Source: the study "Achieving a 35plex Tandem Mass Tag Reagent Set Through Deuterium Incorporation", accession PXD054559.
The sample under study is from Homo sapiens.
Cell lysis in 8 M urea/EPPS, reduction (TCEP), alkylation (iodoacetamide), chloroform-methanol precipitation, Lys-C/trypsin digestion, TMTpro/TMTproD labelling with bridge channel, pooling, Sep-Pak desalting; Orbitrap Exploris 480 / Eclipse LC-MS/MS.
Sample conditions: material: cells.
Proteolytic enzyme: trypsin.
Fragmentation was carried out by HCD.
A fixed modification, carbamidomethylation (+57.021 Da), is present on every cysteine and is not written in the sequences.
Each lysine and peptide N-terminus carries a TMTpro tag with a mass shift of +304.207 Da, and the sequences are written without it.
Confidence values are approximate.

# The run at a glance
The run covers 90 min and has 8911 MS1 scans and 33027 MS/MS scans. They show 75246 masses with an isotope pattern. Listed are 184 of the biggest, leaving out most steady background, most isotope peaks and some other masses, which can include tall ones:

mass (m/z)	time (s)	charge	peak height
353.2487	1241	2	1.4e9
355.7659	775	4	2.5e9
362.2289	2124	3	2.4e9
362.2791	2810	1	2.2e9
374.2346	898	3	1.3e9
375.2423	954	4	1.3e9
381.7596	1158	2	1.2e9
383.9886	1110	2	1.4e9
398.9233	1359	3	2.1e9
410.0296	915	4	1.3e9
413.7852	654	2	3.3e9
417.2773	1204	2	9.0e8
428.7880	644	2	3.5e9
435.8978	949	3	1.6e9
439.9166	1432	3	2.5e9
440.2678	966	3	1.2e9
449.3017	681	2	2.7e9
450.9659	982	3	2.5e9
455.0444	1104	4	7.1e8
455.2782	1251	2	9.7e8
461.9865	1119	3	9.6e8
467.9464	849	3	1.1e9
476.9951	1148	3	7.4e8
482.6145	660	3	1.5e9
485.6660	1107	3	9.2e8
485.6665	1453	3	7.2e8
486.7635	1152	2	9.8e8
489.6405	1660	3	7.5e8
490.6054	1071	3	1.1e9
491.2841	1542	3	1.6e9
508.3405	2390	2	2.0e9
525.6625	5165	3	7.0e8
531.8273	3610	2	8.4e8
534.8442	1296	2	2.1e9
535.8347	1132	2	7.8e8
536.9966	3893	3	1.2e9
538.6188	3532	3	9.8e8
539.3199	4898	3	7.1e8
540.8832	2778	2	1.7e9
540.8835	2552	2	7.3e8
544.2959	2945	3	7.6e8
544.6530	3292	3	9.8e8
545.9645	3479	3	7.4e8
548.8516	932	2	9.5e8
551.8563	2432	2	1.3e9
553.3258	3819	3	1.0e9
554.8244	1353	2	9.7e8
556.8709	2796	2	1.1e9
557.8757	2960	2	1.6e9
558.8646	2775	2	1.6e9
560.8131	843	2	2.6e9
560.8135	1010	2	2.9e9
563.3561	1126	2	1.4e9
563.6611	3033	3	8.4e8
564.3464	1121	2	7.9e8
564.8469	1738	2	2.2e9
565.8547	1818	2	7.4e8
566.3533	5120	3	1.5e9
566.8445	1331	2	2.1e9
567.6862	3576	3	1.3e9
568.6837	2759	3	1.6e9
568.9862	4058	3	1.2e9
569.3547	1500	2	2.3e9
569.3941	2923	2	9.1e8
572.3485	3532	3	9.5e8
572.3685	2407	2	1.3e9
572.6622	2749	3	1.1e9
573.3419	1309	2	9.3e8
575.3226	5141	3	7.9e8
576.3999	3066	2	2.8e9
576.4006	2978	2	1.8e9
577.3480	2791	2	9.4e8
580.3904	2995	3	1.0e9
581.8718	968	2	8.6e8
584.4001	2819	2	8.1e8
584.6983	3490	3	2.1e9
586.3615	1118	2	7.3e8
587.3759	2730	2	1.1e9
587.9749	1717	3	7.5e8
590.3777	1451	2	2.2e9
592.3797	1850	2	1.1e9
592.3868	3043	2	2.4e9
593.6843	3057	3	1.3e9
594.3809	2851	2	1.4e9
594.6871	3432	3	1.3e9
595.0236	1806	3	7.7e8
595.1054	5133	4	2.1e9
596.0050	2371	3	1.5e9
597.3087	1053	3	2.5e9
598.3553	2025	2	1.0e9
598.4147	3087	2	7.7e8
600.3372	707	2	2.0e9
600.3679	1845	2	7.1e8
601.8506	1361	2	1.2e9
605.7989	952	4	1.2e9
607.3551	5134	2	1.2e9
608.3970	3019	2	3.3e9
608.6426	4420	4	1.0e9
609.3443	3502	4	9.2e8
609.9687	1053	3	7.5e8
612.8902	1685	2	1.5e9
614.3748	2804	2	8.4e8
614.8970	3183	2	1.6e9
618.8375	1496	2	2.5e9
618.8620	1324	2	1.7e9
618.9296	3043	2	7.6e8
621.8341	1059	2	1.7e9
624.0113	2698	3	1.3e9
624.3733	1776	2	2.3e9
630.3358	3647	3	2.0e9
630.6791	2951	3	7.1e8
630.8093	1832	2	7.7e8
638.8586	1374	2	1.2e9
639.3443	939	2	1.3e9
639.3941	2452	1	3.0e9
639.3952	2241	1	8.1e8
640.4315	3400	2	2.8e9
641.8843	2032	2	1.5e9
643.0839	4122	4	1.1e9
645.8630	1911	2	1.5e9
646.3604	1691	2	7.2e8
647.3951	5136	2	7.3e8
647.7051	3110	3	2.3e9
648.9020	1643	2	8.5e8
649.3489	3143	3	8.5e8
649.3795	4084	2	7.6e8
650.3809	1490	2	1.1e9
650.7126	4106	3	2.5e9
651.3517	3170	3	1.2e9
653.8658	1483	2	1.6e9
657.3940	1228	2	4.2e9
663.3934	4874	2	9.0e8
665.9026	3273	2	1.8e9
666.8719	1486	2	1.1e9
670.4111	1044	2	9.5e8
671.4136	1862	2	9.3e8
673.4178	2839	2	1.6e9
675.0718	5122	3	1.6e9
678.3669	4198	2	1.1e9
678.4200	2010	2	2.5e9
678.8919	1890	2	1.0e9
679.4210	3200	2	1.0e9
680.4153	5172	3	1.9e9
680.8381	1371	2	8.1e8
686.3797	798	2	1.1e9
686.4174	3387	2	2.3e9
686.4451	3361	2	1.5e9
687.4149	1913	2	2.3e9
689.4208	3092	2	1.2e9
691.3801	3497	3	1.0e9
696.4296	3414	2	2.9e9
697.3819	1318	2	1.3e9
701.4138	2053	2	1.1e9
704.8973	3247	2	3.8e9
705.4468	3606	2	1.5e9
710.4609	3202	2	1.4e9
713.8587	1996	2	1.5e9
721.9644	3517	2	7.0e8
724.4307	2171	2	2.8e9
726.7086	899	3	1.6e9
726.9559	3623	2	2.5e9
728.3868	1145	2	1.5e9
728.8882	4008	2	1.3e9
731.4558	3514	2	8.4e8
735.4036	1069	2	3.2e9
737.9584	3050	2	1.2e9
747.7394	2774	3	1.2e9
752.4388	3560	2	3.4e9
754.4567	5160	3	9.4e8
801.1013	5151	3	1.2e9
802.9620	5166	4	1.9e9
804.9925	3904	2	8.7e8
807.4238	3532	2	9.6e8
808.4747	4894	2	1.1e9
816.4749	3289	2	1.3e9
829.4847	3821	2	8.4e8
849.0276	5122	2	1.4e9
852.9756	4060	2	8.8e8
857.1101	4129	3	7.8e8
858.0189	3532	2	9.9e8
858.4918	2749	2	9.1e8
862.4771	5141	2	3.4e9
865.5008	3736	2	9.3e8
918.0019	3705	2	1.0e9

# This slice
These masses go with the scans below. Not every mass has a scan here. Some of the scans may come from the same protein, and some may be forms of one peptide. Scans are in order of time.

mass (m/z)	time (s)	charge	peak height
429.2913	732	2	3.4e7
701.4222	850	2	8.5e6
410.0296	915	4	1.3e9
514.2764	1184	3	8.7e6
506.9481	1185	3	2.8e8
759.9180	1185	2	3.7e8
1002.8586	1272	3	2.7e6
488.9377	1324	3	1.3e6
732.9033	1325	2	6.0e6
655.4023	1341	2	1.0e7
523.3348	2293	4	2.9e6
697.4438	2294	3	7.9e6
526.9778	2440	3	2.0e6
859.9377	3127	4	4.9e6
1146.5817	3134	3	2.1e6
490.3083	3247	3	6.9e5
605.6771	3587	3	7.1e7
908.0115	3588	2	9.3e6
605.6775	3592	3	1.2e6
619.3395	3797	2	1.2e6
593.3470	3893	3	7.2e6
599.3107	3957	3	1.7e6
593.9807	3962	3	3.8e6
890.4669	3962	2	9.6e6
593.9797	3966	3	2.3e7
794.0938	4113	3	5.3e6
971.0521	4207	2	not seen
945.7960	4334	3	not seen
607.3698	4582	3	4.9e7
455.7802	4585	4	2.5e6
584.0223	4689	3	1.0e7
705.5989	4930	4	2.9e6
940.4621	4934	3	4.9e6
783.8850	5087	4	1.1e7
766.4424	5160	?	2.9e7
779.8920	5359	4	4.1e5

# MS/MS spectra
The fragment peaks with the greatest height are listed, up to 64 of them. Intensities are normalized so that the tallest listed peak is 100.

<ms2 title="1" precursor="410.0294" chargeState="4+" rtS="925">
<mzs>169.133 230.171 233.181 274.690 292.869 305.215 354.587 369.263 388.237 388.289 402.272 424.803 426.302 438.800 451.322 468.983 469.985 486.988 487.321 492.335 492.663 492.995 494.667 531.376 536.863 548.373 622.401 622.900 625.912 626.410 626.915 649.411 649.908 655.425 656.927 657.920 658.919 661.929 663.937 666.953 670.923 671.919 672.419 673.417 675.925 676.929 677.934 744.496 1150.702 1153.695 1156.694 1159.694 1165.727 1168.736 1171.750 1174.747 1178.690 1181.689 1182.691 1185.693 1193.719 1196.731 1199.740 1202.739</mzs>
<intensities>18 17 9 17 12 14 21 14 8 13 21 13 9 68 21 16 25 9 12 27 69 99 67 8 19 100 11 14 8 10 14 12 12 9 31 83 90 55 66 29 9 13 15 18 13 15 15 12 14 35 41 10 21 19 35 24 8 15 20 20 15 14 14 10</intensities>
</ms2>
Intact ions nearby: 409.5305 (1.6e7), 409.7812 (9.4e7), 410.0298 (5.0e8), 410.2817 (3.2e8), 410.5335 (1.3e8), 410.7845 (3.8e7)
Fragment ions: y1 (451.322), y2 (548.373), y2++ (274.690), y5++ (402.272), b1++ (369.263), b5-NH3++ (536.863), cleaved tag (305.215)
Candidate sequences:
1. KPALAPK | 30%
2. KPAIAPK | 30%
3. PAKALPK | 5%
4. something else | 35%

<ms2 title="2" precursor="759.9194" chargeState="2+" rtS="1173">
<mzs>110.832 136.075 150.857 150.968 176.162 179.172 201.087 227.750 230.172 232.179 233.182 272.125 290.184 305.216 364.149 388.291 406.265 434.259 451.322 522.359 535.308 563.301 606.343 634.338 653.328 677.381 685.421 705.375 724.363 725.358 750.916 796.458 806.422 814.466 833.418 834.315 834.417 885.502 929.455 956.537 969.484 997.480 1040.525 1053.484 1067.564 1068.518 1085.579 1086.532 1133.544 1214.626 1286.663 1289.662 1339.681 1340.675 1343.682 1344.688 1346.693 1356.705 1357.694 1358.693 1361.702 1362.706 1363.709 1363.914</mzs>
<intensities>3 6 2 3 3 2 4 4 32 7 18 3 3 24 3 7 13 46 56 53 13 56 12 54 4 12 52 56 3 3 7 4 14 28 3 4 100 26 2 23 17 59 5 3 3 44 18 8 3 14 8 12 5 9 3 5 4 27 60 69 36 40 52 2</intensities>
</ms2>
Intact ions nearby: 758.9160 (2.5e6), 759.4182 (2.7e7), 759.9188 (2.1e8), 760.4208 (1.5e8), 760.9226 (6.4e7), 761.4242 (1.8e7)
Fragment ions: y1 (451.322), y2 (522.359), y3 (685.421), y4 (814.466), y5 (885.502), y6 (956.537), y7 (1085.579), b1 (434.259), b2 (563.301), b3 (634.338), b4 (705.375), b5 (834.417), b6 (997.480), b7 (1068.518), y4-H2O (796.458), y7-H2O (1067.564), a1 (406.265), a2 (535.308), a3 (606.343), a4 (677.381), a5 (806.422), a6 (969.484), a7 (1040.525), prec-H2O++ (750.916), int(EA) (201.087), int(EAA) (272.125), int(AEY) (364.149), Y immonium (136.075), cleaved tag (305.216)
Candidate sequences:
1. EEAAEYAK | 99%

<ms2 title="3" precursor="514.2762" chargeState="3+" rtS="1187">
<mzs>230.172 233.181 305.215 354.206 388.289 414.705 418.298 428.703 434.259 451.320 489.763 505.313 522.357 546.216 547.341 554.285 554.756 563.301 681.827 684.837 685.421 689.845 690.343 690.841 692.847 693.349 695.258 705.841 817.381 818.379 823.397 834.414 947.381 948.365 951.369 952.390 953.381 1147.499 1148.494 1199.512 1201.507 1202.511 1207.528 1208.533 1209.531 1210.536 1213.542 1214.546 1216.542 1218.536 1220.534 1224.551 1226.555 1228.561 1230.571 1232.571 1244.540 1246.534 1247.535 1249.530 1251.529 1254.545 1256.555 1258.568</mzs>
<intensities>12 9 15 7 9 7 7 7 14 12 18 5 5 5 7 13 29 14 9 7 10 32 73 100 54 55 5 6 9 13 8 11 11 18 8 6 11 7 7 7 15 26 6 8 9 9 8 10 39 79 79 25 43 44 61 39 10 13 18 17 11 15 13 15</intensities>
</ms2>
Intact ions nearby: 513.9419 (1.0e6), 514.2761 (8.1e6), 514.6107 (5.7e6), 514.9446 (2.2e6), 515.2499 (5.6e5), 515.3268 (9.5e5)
Fragment ions: y1 (451.320), y2 (522.357), y3 (685.421), y6++ (489.763), y7++ (554.285), b1 (434.259), b2 (563.301), cleaved tag (305.215)
Candidate sequences:
1. EEAAEYAK with a sodium ion in place of a proton (+21.982 Da); the site is not settled | 40%
2. something else | 60%

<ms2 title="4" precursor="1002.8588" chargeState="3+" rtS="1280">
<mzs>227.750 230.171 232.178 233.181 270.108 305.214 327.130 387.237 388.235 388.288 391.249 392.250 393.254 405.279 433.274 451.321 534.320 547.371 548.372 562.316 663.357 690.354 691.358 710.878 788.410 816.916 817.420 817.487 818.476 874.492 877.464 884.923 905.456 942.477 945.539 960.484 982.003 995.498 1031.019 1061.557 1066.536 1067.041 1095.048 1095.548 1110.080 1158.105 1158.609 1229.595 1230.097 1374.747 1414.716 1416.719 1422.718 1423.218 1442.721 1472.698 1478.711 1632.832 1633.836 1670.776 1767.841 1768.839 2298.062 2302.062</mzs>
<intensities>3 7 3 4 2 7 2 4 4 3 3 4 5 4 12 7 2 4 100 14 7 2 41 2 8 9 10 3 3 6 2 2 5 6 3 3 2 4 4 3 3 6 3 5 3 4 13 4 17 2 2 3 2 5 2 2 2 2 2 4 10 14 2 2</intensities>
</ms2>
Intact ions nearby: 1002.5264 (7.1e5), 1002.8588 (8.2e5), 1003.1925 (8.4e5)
Fragment ions: y1 (451.321), y2 (548.372), y6 (874.492), y7 (945.539), y21++ (1158.105), b1 (433.274), b2 (562.316), b3 (691.358), b4 (788.410), b10++ (710.878), b12 (1632.832), b12++ (816.916), b16++ (995.498), b17++ (1031.019), b18++ (1066.536), b19++ (1095.048), b22++ (1229.595), a1 (405.279), a2 (534.320), a3 (663.357), int(PGD) (270.108), int(GPGD) (327.130), cleaved tag (305.214), b12++ iso1 (817.420), b18++ iso1 (1067.041), b19++ iso1 (1095.548), y21++ iso1 (1158.609), b22++ iso1 (1230.097), b12 iso1 (1633.836)
Candidate sequences:
1. QEEPPPGPQRPDQSAAAAGPGDPK isolated at M+1 | 98%

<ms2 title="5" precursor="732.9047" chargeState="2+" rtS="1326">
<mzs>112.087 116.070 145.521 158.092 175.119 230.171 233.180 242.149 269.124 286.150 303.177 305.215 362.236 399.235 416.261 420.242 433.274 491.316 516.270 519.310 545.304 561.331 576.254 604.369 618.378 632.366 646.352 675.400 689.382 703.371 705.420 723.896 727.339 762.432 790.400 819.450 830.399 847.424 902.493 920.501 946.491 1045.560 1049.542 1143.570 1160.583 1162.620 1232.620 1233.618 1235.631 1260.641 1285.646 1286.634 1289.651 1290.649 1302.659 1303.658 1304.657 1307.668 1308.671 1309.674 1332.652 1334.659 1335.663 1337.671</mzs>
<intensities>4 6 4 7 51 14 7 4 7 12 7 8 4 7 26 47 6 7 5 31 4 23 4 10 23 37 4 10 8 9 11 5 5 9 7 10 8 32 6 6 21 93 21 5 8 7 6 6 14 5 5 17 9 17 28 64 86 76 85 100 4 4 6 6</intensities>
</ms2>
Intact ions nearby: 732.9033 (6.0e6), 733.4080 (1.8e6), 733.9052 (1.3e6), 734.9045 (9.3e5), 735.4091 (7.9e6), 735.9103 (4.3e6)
Fragment ions: y1 (175.119), y2 (303.177), y3 (416.261), y4 (545.304), y5 (646.352), y6 (703.371), y7 (790.400), y8 (847.424), y9 (946.491), y10 (1045.560), b1 (420.242), b2 (519.310), b3 (618.378), b4 (675.400), b5 (762.432), b6 (819.450), b7 (920.501), b8 (1049.542), b9 (1162.620), y1-NH3 (158.092), y2-NH3 (286.150), y3-NH3 (399.235), y8-NH3 (830.399), b7-H2O (902.493), a2 (491.316), prec-H2O++ (723.896), R-NH3 immonium (112.087), cleaved tag (305.215)
Candidate sequences:
1. DVVGSGTELQR | 99%

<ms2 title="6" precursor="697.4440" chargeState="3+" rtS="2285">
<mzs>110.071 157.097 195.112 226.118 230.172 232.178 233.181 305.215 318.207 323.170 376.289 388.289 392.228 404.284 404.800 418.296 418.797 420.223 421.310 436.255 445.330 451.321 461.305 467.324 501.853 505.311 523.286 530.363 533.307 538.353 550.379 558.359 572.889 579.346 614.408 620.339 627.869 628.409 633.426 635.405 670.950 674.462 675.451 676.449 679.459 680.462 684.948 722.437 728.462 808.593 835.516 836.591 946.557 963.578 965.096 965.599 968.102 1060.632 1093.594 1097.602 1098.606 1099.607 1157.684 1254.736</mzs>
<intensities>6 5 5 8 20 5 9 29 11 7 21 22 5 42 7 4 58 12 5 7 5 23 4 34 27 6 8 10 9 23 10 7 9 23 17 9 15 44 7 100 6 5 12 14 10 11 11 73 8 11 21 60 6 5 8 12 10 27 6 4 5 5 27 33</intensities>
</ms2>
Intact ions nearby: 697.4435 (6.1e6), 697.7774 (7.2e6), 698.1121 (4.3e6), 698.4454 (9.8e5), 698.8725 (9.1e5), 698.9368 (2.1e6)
Fragment ions: y1 (451.321), y2 (538.353), y3 (635.405), y3++ (318.207), y4 (722.437), y5 (835.516), y6 (963.578), y7 (1060.632), y8 (1157.684), y8++ (579.346), y9 (1254.736), y9++ (627.869), b1 (404.284), b2 (836.591), b2++ (418.797), b3++ (467.324), b6++ (628.409), b7++ (684.948), b8++ (728.462), y6-NH3 (946.557), a1 (376.289), a2 (808.593), int(PP) (195.112), int(PQ) (226.118), int(PPQ) (323.170), int(PPPQ) (420.223), int(PPQI) (436.255), int(PPQIS) (523.286), int(KP) (530.363), int(PPPQI) (533.307), int(PPPQIS) (620.339), cleaved tag (305.215)
Candidate sequences:
1. VKPPPQISPSK | 99%

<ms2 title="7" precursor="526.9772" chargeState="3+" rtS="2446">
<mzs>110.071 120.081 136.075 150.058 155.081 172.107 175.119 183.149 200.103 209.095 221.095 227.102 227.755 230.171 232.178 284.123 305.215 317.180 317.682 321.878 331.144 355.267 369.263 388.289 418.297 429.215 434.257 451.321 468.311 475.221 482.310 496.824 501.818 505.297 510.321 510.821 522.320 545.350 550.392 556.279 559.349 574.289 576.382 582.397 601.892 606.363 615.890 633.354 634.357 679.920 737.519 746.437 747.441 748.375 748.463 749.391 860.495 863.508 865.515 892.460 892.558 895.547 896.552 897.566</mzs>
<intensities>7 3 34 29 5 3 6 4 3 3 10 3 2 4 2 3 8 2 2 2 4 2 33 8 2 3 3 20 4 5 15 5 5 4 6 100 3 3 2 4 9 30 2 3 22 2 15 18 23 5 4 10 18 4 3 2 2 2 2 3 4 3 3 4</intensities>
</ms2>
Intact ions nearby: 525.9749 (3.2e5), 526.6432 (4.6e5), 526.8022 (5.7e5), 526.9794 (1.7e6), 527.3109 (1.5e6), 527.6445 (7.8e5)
Fragment ions: y1 (150.058), y2 (221.095), b1 (737.519), b1++ (369.263), b3++ (482.310), b4++ (510.821), b5++ (559.349), b6++ (615.890), b7++ (679.920), y3-H2O (331.144), b4-H2O++ (501.818), int(GP) (155.081), int(QA-CO) (172.107), int(QA) (200.103), int(PE) (227.102), int(PEG) (284.123), cleaved tag (305.215)
Candidate sequences:
1. KPEGPIQAM | 99%

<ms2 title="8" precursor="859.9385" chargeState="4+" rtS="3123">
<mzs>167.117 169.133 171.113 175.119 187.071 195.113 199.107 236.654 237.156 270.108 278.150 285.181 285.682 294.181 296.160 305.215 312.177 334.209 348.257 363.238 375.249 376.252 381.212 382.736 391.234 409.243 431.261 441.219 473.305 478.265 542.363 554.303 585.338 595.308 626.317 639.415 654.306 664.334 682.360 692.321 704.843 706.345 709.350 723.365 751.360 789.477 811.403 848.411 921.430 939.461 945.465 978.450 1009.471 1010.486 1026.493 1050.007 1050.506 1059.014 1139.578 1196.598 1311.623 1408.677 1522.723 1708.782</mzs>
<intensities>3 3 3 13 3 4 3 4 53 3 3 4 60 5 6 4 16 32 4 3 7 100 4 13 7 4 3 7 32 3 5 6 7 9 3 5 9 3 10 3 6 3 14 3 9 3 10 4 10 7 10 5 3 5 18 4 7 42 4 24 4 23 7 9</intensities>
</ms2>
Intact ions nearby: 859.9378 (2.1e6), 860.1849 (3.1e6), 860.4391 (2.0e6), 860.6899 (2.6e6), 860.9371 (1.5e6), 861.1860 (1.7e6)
Fragment ions: y1 (175.119), y2 (312.177), y3 (441.219), y4 (554.303), y5 (682.360), y6 (811.403), y7 (939.461), y8 (1026.493), y9 (1139.578), y10 (1196.598), y11 (1311.623), y12 (1408.677), y12++ (704.843), y13 (1522.723), y15 (1708.782), y18++ (1010.486), y19++ (1059.014), y19+++ (706.345), b1 (376.252), b2 (473.305), y8-NH3 (1009.471), y19-H2O++ (1050.007), y19-NH3++ (1050.506), a1 (348.257), a3 (542.363), int(PP-CO) (167.117), int(LG) (171.113), int(GE) (187.071), int(PP) (195.113), int(PT) (199.107), int(PDG) (270.108), int(PPT-H2O) (278.150), int(PPV) (294.181), int(PPT) (296.160), int(PPVS) (381.212), int(PPPV) (391.234), int(PPTL) (409.243), int(PPPVS) (478.265), int(PPPPPV) (585.338), int(PPTLGE) (595.308), cleaved tag (305.215)
Candidate sequences:
1. APPPPPVSSGEPPTLGENPDGLSQEQLEHR | 99%

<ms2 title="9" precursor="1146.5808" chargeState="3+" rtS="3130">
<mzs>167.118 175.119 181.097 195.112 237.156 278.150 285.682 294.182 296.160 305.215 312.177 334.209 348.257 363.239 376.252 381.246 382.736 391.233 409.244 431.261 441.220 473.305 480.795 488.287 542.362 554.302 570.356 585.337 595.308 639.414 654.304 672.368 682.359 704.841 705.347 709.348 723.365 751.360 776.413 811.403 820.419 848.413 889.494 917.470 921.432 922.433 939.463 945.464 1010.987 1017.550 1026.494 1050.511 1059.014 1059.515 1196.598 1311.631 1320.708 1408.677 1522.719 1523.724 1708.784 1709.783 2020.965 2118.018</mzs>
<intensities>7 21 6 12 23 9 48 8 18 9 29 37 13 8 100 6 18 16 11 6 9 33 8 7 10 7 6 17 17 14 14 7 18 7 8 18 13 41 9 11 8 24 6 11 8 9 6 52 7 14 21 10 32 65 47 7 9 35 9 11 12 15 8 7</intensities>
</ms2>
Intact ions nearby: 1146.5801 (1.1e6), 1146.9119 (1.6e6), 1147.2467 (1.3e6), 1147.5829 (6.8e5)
Fragment ions: y1 (175.119), y2 (312.177), y3 (441.220), y4 (554.302), y5 (682.359), y6 (811.403), y7 (939.463), y8 (1026.494), y10 (1196.598), y11 (1311.631), y12 (1408.677), y12++ (704.841), y13 (1522.719), y15 (1708.784), y19++ (1059.014), b1 (376.252), b2 (473.305), b3 (570.356), b11 (1320.708), y7-NH3 (922.433), a1 (348.257), a3 (542.362), int(PP-CO) (167.118), int(PP) (195.112), int(PPT-H2O) (278.150), int(PPV) (294.182), int(PPT) (296.160), int(PPPV) (391.233), int(PPTL) (409.244), int(PPPPV) (488.287), int(PPPPPV) (585.337), int(PPTLGE) (595.308), cleaved tag (305.215), y12++ iso1 (705.347), y19++ iso1 (1059.515), y13 iso1 (1523.724), y15 iso1 (1709.783)
Candidate sequences:
1. APPPPPVSSGEPPTLGENPDGLSQEQLEHR isolated at M+1 | 45%
2. APPPPPVSSGEPPTLGEN(+0.98)PDGLSQEQLEHR | 35%
3. something else | 20%

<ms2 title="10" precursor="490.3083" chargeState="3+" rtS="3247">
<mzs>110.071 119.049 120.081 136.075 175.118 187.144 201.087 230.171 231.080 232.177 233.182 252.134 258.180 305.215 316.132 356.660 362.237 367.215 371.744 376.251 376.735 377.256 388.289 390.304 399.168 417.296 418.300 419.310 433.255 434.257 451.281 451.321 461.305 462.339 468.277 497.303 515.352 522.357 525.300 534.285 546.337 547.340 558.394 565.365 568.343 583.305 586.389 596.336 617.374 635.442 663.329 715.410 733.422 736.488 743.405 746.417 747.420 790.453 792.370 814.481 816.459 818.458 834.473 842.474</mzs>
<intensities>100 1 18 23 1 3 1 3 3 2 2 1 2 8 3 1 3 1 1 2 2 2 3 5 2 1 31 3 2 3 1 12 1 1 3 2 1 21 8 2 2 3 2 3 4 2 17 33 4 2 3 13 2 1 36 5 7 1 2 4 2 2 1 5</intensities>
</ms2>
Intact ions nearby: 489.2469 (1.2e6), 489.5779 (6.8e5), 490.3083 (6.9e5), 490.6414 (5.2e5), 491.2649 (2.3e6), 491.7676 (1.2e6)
Fragment ions: y1 (451.321), y2 (522.357), y3 (635.442), y4 (736.488), b1 (418.300), b2 (515.352), b3 (586.389), b4 (733.422), b5 (834.473), b4-H2O (715.410), b5-H2O (816.459), a1 (390.304), a3 (558.394), int(PAM(+15.99)) (316.132), cleaved tag (305.215)
Candidate sequences:
1. IPAM(+15.99)TIAK | 99%

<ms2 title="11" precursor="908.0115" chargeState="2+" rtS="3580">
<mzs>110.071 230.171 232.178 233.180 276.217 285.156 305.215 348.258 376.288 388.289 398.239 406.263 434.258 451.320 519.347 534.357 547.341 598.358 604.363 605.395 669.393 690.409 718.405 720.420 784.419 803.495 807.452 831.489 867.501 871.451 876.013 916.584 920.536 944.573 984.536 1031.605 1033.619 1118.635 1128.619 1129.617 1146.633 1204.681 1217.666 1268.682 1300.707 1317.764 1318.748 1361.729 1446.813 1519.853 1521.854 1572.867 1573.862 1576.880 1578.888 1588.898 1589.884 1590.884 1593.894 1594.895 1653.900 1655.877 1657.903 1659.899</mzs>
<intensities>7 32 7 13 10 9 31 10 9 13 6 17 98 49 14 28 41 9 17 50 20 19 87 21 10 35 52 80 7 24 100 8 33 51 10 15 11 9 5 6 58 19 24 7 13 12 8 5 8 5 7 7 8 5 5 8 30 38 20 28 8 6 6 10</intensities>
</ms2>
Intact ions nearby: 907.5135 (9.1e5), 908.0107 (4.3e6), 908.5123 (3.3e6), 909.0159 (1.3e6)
Fragment ions: y1 (451.320), y2 (598.358), y3 (669.393), y4 (784.419), y5 (871.451), y6 (984.536), y9 (1268.682), b1 (434.258), b2 (547.341), b3 (604.363), b4 (718.405), b5 (831.489), b6 (944.573), b7 (1031.605), b8 (1146.633), b9 (1217.666), y2-CH4SO (534.357), y3-CH4SO (605.395), y4-CH4SO (720.420), y5-CH4SO (807.452), y6-CH4SO (920.536), y7-CH4SO (1033.619), y9-CH4SO (1204.681), y10-CH4SO (1317.764), b8-H2O (1128.619), b10-CH4SO (1300.707), a1 (406.263), a2 (519.347), a4 (690.409), a5 (803.495), a6 (916.584), a8 (1118.635), prec-CH4SO++ (876.013), int(IGN) (285.156), int(IGNI) (398.239), cleaved tag (305.215), b8-H2O iso1 (1129.617)
Candidate sequences:
1. EIGNIISDAM(+15.99)K | 99%

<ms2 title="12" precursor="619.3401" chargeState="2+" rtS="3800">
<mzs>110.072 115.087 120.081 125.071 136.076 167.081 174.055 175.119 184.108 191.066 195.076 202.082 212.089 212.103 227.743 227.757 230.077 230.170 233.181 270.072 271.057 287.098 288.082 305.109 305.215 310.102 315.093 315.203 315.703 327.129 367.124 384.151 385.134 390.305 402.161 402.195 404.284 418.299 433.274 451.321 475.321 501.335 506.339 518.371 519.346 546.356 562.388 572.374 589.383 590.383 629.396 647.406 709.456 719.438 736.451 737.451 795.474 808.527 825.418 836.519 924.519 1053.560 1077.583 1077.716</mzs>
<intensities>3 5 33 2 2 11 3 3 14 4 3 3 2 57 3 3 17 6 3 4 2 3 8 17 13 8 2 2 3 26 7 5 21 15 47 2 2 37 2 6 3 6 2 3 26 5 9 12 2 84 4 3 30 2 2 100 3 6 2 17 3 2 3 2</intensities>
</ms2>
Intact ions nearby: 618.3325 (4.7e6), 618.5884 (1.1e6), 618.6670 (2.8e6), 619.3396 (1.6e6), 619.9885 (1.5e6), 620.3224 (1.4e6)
Fragment ions: y2 (191.066), y3 (305.109), y4 (402.161), b1 (418.299), b2 (519.346), b3 (590.383), b4 (737.451), b5 (836.519), y3-H2O (287.098), y3-NH3 (288.082), y4-H2O (384.151), y4-NH3 (385.134), b2-H2O (501.335), b3-H2O (572.374), b4-H2O (719.438), a1 (390.305), a3 (562.388), a4 (709.456), a5 (808.527), int(PN-CO) (184.108), int(ND-CO) (202.082), int(PN) (212.103), int(ND) (230.077), int(PND) (327.129), F immonium (120.081), cleaved tag (305.215)
Candidate sequences:
1. ITAFVPNDG | 99%

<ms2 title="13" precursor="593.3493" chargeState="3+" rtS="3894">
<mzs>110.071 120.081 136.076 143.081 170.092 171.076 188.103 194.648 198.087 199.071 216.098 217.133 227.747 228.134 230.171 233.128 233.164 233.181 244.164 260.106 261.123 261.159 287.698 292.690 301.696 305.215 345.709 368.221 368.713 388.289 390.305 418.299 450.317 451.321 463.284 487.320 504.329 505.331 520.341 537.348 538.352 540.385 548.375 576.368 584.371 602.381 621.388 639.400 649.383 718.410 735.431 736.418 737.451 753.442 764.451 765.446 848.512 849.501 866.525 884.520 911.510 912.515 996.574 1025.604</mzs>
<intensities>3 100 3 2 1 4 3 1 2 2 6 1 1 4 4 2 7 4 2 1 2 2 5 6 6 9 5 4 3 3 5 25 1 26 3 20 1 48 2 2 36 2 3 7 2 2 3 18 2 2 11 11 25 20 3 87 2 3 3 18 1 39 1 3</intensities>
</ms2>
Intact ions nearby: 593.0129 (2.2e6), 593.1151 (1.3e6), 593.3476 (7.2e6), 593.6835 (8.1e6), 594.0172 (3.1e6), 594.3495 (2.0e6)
Fragment ions: y1 (451.321), y2 (538.352), y3 (639.400), y4 (753.442), y5 (866.525), b1 (418.299), b2 (505.331), b3 (602.381), b4 (765.446), b5 (912.515), b6 (1025.604), y2-H2O (520.341), y3-H2O (621.388), y4-H2O (735.431), y4-NH3 (736.418), y4-H2O++ (368.221), y4-NH3++ (368.713), y5-H2O (848.512), y5-NH3 (849.501), y6-NH3 (996.574), b2-H2O (487.320), b3-H2O (584.371), a1 (390.305), a4 (737.451), a5 (884.520), int(NT-CO) (188.103), int(NT-H2O) (198.087), int(NT) (216.098), int(IN) (228.134), int(PY-CO) (233.128), int(FI-CO) (233.164), int(PY) (261.123), int(FI) (261.159), F immonium (120.081), Y immonium (136.076), cleaved tag (305.215)
Candidate sequences:
1. ISPYFINTSK | 99%

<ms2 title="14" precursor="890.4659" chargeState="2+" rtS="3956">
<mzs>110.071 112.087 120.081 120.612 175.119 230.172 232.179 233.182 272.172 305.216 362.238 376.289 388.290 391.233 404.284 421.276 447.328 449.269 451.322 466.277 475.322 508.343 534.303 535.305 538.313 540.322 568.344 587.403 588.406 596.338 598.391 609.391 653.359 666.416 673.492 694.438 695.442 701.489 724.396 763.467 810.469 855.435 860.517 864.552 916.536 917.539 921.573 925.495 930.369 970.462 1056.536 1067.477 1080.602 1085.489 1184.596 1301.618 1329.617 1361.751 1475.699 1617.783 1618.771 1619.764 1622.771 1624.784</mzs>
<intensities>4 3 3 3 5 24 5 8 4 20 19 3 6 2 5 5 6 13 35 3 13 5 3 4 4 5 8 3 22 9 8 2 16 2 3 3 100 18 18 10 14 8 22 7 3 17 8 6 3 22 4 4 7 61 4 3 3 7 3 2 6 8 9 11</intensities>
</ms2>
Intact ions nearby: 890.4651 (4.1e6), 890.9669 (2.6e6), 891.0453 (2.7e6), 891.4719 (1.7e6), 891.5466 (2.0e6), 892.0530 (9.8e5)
Fragment ions: y1 (451.322), y2 (598.391), y3 (695.442), y4 (810.469), y5 (925.495), y6 (1056.536), y8 (1184.596), b1 (362.238), b2 (449.269), b3 (596.338), b4 (653.359), b5 (724.396), b6 (855.435), b7 (970.462), b8 (1085.489), b10 (1329.617), b8-H2O (1067.477), a2 (421.276), a3 (568.344), a10 (1301.618), F immonium (120.081), cleaved tag (305.216)
Candidate sequences:
1. GSFGAMDDPFK | 99%

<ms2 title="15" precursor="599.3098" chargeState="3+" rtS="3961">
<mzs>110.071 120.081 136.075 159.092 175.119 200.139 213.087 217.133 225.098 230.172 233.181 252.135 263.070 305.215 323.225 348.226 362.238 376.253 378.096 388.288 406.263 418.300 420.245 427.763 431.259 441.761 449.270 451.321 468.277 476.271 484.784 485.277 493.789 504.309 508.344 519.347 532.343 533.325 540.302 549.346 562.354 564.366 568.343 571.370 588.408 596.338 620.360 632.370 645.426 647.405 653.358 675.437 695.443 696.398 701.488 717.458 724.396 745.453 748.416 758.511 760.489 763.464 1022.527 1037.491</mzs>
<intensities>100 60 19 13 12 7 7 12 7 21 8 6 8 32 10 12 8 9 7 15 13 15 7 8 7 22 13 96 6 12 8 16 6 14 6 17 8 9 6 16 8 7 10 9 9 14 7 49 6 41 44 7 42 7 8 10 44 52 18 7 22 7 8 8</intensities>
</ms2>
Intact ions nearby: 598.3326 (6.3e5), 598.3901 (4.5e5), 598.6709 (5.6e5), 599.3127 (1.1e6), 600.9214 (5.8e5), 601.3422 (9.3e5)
Against scan 14, the neutral mass is about 15.99 Da heavier. Recurring here: that scan's b1, b2, b3, b4, b5, y1 and y3.
Fragment ions: y1 (451.321), y3 (695.443), y3++ (348.226), b1 (362.238), b2 (449.270), b3 (596.338), b4 (653.358), b5 (724.396), b2-H2O (431.259), b8-CH4SO (1037.491), a3 (568.343), a5 (696.398), int(M(+15.99)DD) (378.096), F immonium (120.081), cleaved tag (305.215)
Candidate sequences:
1. GSFGAM(+15.99)DDPFK | 99%

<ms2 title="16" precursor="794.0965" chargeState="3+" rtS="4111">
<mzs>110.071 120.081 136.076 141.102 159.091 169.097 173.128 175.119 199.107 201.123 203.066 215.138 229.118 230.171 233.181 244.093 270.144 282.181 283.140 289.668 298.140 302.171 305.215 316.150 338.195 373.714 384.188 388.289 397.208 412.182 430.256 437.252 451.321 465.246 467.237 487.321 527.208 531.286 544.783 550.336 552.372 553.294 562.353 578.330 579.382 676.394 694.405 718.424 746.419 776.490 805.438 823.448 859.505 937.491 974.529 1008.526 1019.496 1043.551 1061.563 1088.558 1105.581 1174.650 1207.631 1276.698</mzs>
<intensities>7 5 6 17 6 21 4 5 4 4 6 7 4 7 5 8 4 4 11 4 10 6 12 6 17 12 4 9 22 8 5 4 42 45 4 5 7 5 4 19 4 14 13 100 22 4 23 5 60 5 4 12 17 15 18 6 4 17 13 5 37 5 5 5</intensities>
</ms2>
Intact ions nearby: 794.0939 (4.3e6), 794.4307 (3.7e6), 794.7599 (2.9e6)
Fragment ions: y1 (451.321), y2 (579.382), y3 (694.405), y4 (823.448), y5 (937.491), y6 (1008.526), y7 (1105.581), y7++ (553.294), b1 (465.246), b2 (578.330), b4 (746.419), b5 (859.505), b6 (974.529), b7 (1061.563), b8 (1174.650), y2-NH3 (562.353), y3-H2O (676.394), y4-H2O (805.438), y7-NH3 (1088.558), y7-NH3++ (544.783), b7-H2O (1043.551), a1 (437.252), a2 (550.336), a4 (718.424), int(PA-CO) (141.102), int(PA) (169.097), int(SL-CO) (173.128), int(TP) (199.107), int(SL) (201.123), int(DS) (203.066), int(LT) (215.138), int(LD) (229.118), int(NE) (244.093), int(TPA) (270.144), int(IPA) (282.181), int(PAN) (283.140), int(LDS-H2O) (298.140), int(SLT) (302.171), int(LDS) (316.150), int(TPAN) (384.188), int(PALD) (397.208), int(PANE) (412.182), int(PANED) (527.208), cleaved tag (305.215)
Candidate sequences:
1. CIPALDSLTPANEDQK | 99%

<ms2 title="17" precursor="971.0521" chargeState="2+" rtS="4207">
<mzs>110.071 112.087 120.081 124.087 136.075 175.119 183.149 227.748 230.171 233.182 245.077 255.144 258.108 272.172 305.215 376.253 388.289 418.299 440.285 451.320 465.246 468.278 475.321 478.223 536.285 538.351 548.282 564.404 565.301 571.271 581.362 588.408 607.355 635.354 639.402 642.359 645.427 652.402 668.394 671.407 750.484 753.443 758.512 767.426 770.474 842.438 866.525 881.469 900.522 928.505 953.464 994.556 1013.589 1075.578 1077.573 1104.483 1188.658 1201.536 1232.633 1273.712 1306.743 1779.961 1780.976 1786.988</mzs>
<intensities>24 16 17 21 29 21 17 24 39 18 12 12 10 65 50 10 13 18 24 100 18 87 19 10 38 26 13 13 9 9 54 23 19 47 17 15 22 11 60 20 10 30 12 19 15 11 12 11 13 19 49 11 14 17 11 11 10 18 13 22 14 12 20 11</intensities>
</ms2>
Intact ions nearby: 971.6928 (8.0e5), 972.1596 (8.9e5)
Relative to scan 13, this peptide measures about 163.06 Da heavier. The peaks in common include that scan's y1, y2, y3, y4 and y5. Moved by the same mass: scan 13's b1 to 581.362 (b2 here), b2 to 668.394 (b3 here), b4 to 928.505 (b5 here), b5 to 1075.578 (b6 here), b6 to 1188.658 (b7 here).
Fragment ions: y1 (451.320), y2 (538.351), y3 (639.402), y4 (753.443), y5 (866.525), y6 (1013.589), y8 (1273.712), b1 (468.278), b2 (581.362), b3 (668.394), b5 (928.505), b6 (1075.578), b7 (1188.658), a1 (440.285), F immonium (120.081), Y immonium (136.075), cleaved tag (305.215)
Candidate sequences:
1. YISPYFINTSK | 99%

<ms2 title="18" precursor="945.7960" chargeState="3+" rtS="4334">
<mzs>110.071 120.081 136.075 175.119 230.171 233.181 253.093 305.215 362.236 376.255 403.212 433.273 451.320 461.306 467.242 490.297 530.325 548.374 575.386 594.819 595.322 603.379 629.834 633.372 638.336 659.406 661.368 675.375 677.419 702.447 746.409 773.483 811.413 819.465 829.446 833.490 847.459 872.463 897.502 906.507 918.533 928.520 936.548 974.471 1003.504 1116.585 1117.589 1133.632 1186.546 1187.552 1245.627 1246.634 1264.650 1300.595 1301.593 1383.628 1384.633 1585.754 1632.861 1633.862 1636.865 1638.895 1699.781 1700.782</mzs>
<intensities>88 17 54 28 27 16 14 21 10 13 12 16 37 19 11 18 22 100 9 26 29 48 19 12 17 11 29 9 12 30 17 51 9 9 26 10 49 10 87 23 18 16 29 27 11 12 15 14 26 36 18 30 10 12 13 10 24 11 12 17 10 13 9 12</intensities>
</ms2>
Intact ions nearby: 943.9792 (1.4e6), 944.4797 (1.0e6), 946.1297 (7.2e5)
Fragment ions: y1 (175.119), y6 (811.413), y7 (974.471), y9 (1186.546), y10 (1300.595), b1 (376.255), b2 (490.297), b3 (603.379), b4 (702.447), b5 (773.483), b6 (936.548), b8++ (594.819), b9++ (638.336), y11-CH4SO (1383.628), b6-H2O (918.533), a3 (575.386), H immonium (110.071), F immonium (120.081), Y immonium (136.075), cleaved tag (305.215), b8++ iso1 (595.322), y9 iso1 (1187.552), y10 iso1 (1301.593)
Candidate sequences:
1. ANIVAYHDSIM(+15.99)NPDYNVEFFR | 99%

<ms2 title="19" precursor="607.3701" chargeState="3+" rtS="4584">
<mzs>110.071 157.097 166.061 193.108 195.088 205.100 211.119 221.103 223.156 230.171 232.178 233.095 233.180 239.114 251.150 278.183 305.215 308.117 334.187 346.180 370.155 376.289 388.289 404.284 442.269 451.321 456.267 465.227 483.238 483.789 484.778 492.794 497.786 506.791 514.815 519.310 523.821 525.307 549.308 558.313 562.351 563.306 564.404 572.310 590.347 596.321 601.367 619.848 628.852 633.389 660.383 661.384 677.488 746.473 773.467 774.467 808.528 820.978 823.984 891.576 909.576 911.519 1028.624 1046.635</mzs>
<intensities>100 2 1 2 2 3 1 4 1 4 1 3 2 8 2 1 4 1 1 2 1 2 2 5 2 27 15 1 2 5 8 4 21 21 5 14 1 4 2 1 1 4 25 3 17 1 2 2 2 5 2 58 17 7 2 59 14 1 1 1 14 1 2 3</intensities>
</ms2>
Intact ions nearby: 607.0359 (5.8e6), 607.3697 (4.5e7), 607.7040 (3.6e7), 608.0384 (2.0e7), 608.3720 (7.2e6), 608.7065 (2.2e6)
Fragment ions: y1 (451.321), y2 (564.404), y3 (677.488), y4 (808.528), y5 (909.576), y6 (1046.635), y6++ (523.821), b1 (404.284), b2 (519.310), b3 (590.347), b4 (661.384), b5 (774.467), b6 (911.519), b6++ (456.267), b7++ (506.791), b8++ (572.310), b9++ (628.852), y6-H2O (1028.624), y6-H2O++ (514.815), b7-H2O++ (497.786), b8-H2O++ (563.306), b9-H2O++ (619.848), a1 (376.289), a3 (562.351), a4 (633.389), a5 (746.473), prec-H2O+++ (601.367), int(TM-CO) (205.100), int(HT-CO) (211.119), int(HT-H2O) (221.103), int(LH-CO) (223.156), int(TM) (233.095), int(HT) (239.114), int(LH) (251.150), int(TML) (346.180), int(HTM) (370.155), int(LHTM) (483.238), H immonium (110.071), cleaved tag (305.215)
Candidate sequences:
1. VDAALHTMLLK | 99%

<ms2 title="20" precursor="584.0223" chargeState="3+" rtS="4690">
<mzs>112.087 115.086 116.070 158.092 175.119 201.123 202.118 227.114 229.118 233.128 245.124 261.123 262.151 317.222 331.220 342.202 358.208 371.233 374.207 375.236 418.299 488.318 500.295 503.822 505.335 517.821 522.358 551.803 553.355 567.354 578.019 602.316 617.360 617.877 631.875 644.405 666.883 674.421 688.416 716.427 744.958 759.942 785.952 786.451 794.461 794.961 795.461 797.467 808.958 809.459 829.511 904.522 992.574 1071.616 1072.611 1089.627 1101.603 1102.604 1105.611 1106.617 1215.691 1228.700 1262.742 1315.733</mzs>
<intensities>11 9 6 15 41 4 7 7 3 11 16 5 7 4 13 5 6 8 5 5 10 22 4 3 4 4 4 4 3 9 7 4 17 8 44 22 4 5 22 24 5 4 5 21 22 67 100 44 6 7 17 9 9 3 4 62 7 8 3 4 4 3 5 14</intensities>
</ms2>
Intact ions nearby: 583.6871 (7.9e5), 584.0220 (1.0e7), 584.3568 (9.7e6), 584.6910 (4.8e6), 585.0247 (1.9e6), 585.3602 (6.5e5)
Fragment ions: y1 (175.119), y2 (262.151), y3 (375.236), y4 (488.318), y5 (617.360), y6 (716.427), y7 (829.511), y8 (992.574), y9 (1089.627), y11++ (666.883), b1 (418.299), b2 (505.335), b3++ (331.220), b6++ (517.821), b7++ (567.354), b8 (1262.742), b8++ (631.875), b9++ (688.416), b10++ (744.958), y1-NH3 (158.092), y2-NH3 (245.124), y3-NH3 (358.208), y9-H2O (1071.616), y9-NH3 (1072.611), y10-NH3 (1228.700), y11-NH3 (1315.733), b3-NH3 (644.405), b4-NH3++ (371.233), b5-NH3 (904.522), prec-H2O+++ (578.019), int(LS) (201.123), int(VE) (229.118), int(PY-CO) (233.128), int(PY) (261.123), int(LVE) (342.202), int(PYL) (374.207), int(PYLVE) (602.316), R-NH3 immonium (112.087)
Candidate sequences:
1. LSRPYLVELLSR | 99%

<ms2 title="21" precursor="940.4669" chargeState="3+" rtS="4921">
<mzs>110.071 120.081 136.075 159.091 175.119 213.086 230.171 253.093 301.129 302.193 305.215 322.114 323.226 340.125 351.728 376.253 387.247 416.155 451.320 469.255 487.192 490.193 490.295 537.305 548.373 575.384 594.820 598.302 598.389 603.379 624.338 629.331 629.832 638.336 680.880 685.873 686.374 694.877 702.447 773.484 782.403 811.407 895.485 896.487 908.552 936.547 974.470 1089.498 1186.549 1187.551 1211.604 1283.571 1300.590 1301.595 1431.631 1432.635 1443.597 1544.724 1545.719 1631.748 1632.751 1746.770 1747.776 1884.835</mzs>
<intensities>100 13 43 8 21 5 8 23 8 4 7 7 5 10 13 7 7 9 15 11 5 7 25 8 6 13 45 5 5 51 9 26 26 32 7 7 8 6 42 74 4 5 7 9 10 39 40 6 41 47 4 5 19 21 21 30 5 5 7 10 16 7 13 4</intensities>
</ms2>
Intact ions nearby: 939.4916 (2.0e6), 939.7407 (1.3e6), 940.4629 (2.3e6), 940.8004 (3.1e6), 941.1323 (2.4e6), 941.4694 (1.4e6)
Against scan 18, the neutral mass is about 15.99 Da lighter. Recurring here: that scan's b6, b8++, b9++, y1, y6, y7, y9 and y10.
Fragment ions: y1 (175.119), y3 (469.255), y4 (598.302), y6 (811.407), y7 (974.470), y8 (1089.498), y9 (1186.549), y10 (1300.590), y11 (1431.631), y12 (1544.724), y13 (1631.748), y14 (1746.770), b1 (376.253), b2 (490.295), b3 (603.379), b4 (702.447), b5 (773.484), b6 (936.547), b7++ (537.305), b8++ (594.820), b9++ (638.336), b10++ (694.877), y10-NH3 (1283.571), b9-H2O++ (629.331), b10-H2O++ (685.873), a3 (575.384), a6 (908.552), int(PD) (213.086), int(HD) (253.093), int(YH) (301.129), int(HDS-H2O) (322.114), int(HDS) (340.125), int(YHD) (416.155), int(AYHD) (487.192), int(NPDY) (490.193), H immonium (110.071), F immonium (120.081), Y immonium (136.075), cleaved tag (305.215), b9-H2O++ iso1 (629.832), b10-H2O++ iso1 (686.374), y9 iso1 (1187.551), y10 iso1 (1301.595), y11 iso1 (1432.635), y12 iso1 (1545.719), y13 iso1 (1632.751), y14 iso1 (1747.776)
Candidate sequences:
1. ANIVAYHDSIMNPDYNVEFFR | 99%

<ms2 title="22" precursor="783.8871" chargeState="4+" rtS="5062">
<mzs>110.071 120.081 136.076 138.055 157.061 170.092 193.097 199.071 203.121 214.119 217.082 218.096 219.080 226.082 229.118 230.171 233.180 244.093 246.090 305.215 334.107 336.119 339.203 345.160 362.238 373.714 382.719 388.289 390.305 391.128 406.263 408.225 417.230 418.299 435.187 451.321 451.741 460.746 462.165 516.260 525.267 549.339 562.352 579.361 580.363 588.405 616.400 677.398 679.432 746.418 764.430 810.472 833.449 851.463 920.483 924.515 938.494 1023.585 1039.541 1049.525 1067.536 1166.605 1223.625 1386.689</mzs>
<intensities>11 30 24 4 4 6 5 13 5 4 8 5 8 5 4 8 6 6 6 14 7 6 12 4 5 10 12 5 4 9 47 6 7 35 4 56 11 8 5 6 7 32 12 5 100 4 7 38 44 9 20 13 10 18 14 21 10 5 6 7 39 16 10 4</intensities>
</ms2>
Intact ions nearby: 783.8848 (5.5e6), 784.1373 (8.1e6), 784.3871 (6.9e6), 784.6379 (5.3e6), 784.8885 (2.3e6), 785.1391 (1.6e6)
Fragment ions: y1 (451.321), y2 (580.363), y3 (679.432), y4 (810.472), y5 (924.515), y6 (1023.585), b1 (418.299), b2 (549.339), b3 (677.398), b4 (764.430), b5 (851.463), b6 (938.494), b7 (1067.536), b8 (1166.605), b9 (1223.625), b10 (1386.689), y2-H2O (562.352), b4-H2O (746.418), b5-H2O (833.449), b6-H2O (920.483), b7-H2O (1049.525), a1 (390.305), a7 (1039.541), int(SE-H2O) (199.071), int(VN) (214.119), int(SE) (217.082), int(NM-CO) (218.096), int(AM(+15.99)) (219.080), int(EV) (229.118), int(AGD) (244.093), int(NM) (246.090), int(DAM(+15.99)) (334.107), int(GYD) (336.119), int(VNM) (345.160), int(M(+15.99)AGD) (391.128), int(VGYD) (435.187), F immonium (120.081), Y immonium (136.076), cleaved tag (305.215)
Candidate sequences:
1. IMQSSSEVGYDAM(+15.99)AGDFVNMVEK | 99%

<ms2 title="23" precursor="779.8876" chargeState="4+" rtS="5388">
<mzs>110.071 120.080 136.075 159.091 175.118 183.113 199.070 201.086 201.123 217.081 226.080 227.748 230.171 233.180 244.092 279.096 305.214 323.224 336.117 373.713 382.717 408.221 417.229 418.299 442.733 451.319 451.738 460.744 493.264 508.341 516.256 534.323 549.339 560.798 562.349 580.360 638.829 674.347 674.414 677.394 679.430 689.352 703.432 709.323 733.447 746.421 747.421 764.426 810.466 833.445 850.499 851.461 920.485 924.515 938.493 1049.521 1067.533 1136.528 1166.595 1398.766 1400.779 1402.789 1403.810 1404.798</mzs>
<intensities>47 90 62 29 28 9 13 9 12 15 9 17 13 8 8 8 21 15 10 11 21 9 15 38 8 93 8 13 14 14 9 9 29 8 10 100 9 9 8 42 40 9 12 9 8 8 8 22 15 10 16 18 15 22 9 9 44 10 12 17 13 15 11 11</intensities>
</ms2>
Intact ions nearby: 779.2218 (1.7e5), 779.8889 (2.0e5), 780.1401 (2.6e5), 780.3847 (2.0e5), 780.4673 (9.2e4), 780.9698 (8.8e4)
Compared with scan 22, this peptide measures about 16.00 Da lighter. The peaks in common include that scan's b6, b7, b8, y1, y2, y3, y4 and y5.
Fragment ions: y1 (451.319), y2 (580.360), y3 (679.430), y4 (810.466), y5 (924.515), b1 (418.299), b2 (549.339), b3 (677.394), b4 (764.426), b5 (851.461), b6 (938.493), b7 (1067.533), b8 (1166.595), y2-H2O (562.349), b4-H2O (746.421), b5-H2O (833.445), b6-H2O (920.485), b7-H2O (1049.521), int(SE-H2O) (199.070), int(SE) (217.081), int(AGD) (244.092), int(YD) (279.096), int(GYD) (336.117), F immonium (120.080), Y immonium (136.075), cleaved tag (305.214)
Candidate sequences:
1. IMQSSSEVGYDAMAGDFVNMVEK | 99%

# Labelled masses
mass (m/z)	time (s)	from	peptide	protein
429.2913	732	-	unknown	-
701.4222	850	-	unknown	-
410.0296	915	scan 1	KPALAPK (only a guess)	CRACD (or a close relative), if the peptide is right
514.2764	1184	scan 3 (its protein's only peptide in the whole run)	EEAAEYAK + a sodium ion in place of a proton (+21.982 Da) (site open) (only a guess)	RPS6, if the peptide is right (rests on one peptide)
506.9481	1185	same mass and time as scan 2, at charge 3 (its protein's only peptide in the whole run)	EEAAEYAK	RPS6 (rests on one peptide)
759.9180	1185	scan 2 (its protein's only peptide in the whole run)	EEAAEYAK	RPS6 (rests on one peptide)
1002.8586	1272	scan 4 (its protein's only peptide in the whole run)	QEEPPPGPQRPDQSAAAAGPGDPK isolated at M+1	TRIR (rests on one peptide)
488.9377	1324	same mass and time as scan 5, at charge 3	DVVGSGTELQR	BCAS3
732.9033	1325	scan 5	DVVGSGTELQR	BCAS3
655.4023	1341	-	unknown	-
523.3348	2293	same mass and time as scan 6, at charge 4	VKPPPQISPSK	BCAS3
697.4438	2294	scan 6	VKPPPQISPSK	BCAS3
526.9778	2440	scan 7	KPEGPIQAM	BCL9
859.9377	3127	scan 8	APPPPPVSSGEPPTLGENPDGLSQEQLEHR	BCL9
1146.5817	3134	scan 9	APPPPPVSSGEPPTLGENPDGLSQEQLEHR isolated at M+1 (only a guess)	BCL9, if the peptide is right
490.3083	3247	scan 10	IPAM(+15.99)TIAK	HSPD1
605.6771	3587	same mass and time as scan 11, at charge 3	EIGNIISDAM(+15.99)K	HSPD1
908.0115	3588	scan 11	EIGNIISDAM(+15.99)K	HSPD1
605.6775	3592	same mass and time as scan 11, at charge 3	EIGNIISDAM(+15.99)K	HSPD1
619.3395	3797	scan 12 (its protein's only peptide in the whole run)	ITAFVPNDG	RPS23 (rests on one peptide)
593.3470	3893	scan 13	ISPYFINTSK	HSPD1
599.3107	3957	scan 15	GSFGAM(+15.99)DDPFK	EPS15L1
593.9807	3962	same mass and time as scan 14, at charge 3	GSFGAMDDPFK	EPS15L1
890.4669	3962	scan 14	GSFGAMDDPFK	EPS15L1
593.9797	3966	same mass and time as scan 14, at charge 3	GSFGAMDDPFK	EPS15L1
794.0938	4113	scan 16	CIPALDSLTPANEDQK	HSPD1
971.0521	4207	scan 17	YISPYFINTSK	HSPD1
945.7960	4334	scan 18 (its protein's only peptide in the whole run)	ANIVAYHDSIM(+15.99)NPDYNVEFFR	UBA2 (rests on one peptide)
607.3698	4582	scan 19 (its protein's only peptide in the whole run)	VDAALHTMLLK	NAA35 (rests on one peptide)
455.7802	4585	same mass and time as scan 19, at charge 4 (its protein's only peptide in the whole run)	VDAALHTMLLK	NAA35 (rests on one peptide)
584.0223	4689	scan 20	LSRPYLVELLSR	CRACD
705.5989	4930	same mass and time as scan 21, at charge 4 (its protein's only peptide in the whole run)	ANIVAYHDSIMNPDYNVEFFR	UBA2 (rests on one peptide)
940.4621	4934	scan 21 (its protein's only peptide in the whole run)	ANIVAYHDSIMNPDYNVEFFR	UBA2 (rests on one peptide)
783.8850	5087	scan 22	IMQSSSEVGYDAM(+15.99)AGDFVNMVEK	HSPD1
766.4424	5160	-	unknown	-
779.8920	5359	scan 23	IMQSSSEVGYDAMAGDFVNMVEK	HSPD1

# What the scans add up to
- Scans 5 and 6: 2 peptides of BCAS3 microtubule associated cell migration factor (BCAS3, Q9H6U6). These scans cover residues 563-573 and 873-883 of its 928 residues.
- Scans 7 and 8: 2 peptides of B-cell CLL/lymphoma 9 protein (BCL9, O00512). These scans cover residues 330-359 and 401-409 of its 1426 residues. Scan 9 may belong here too.
- Scans 10, 11, 13, 16, 17, 22 and 23: 6 peptides of 60 kDa heat shock protein, mitochondrial (HSPD1, P10809). These scans cover residues 181-191, 223-233, 447-462, 474-481 and 494-516 of its 573 residues.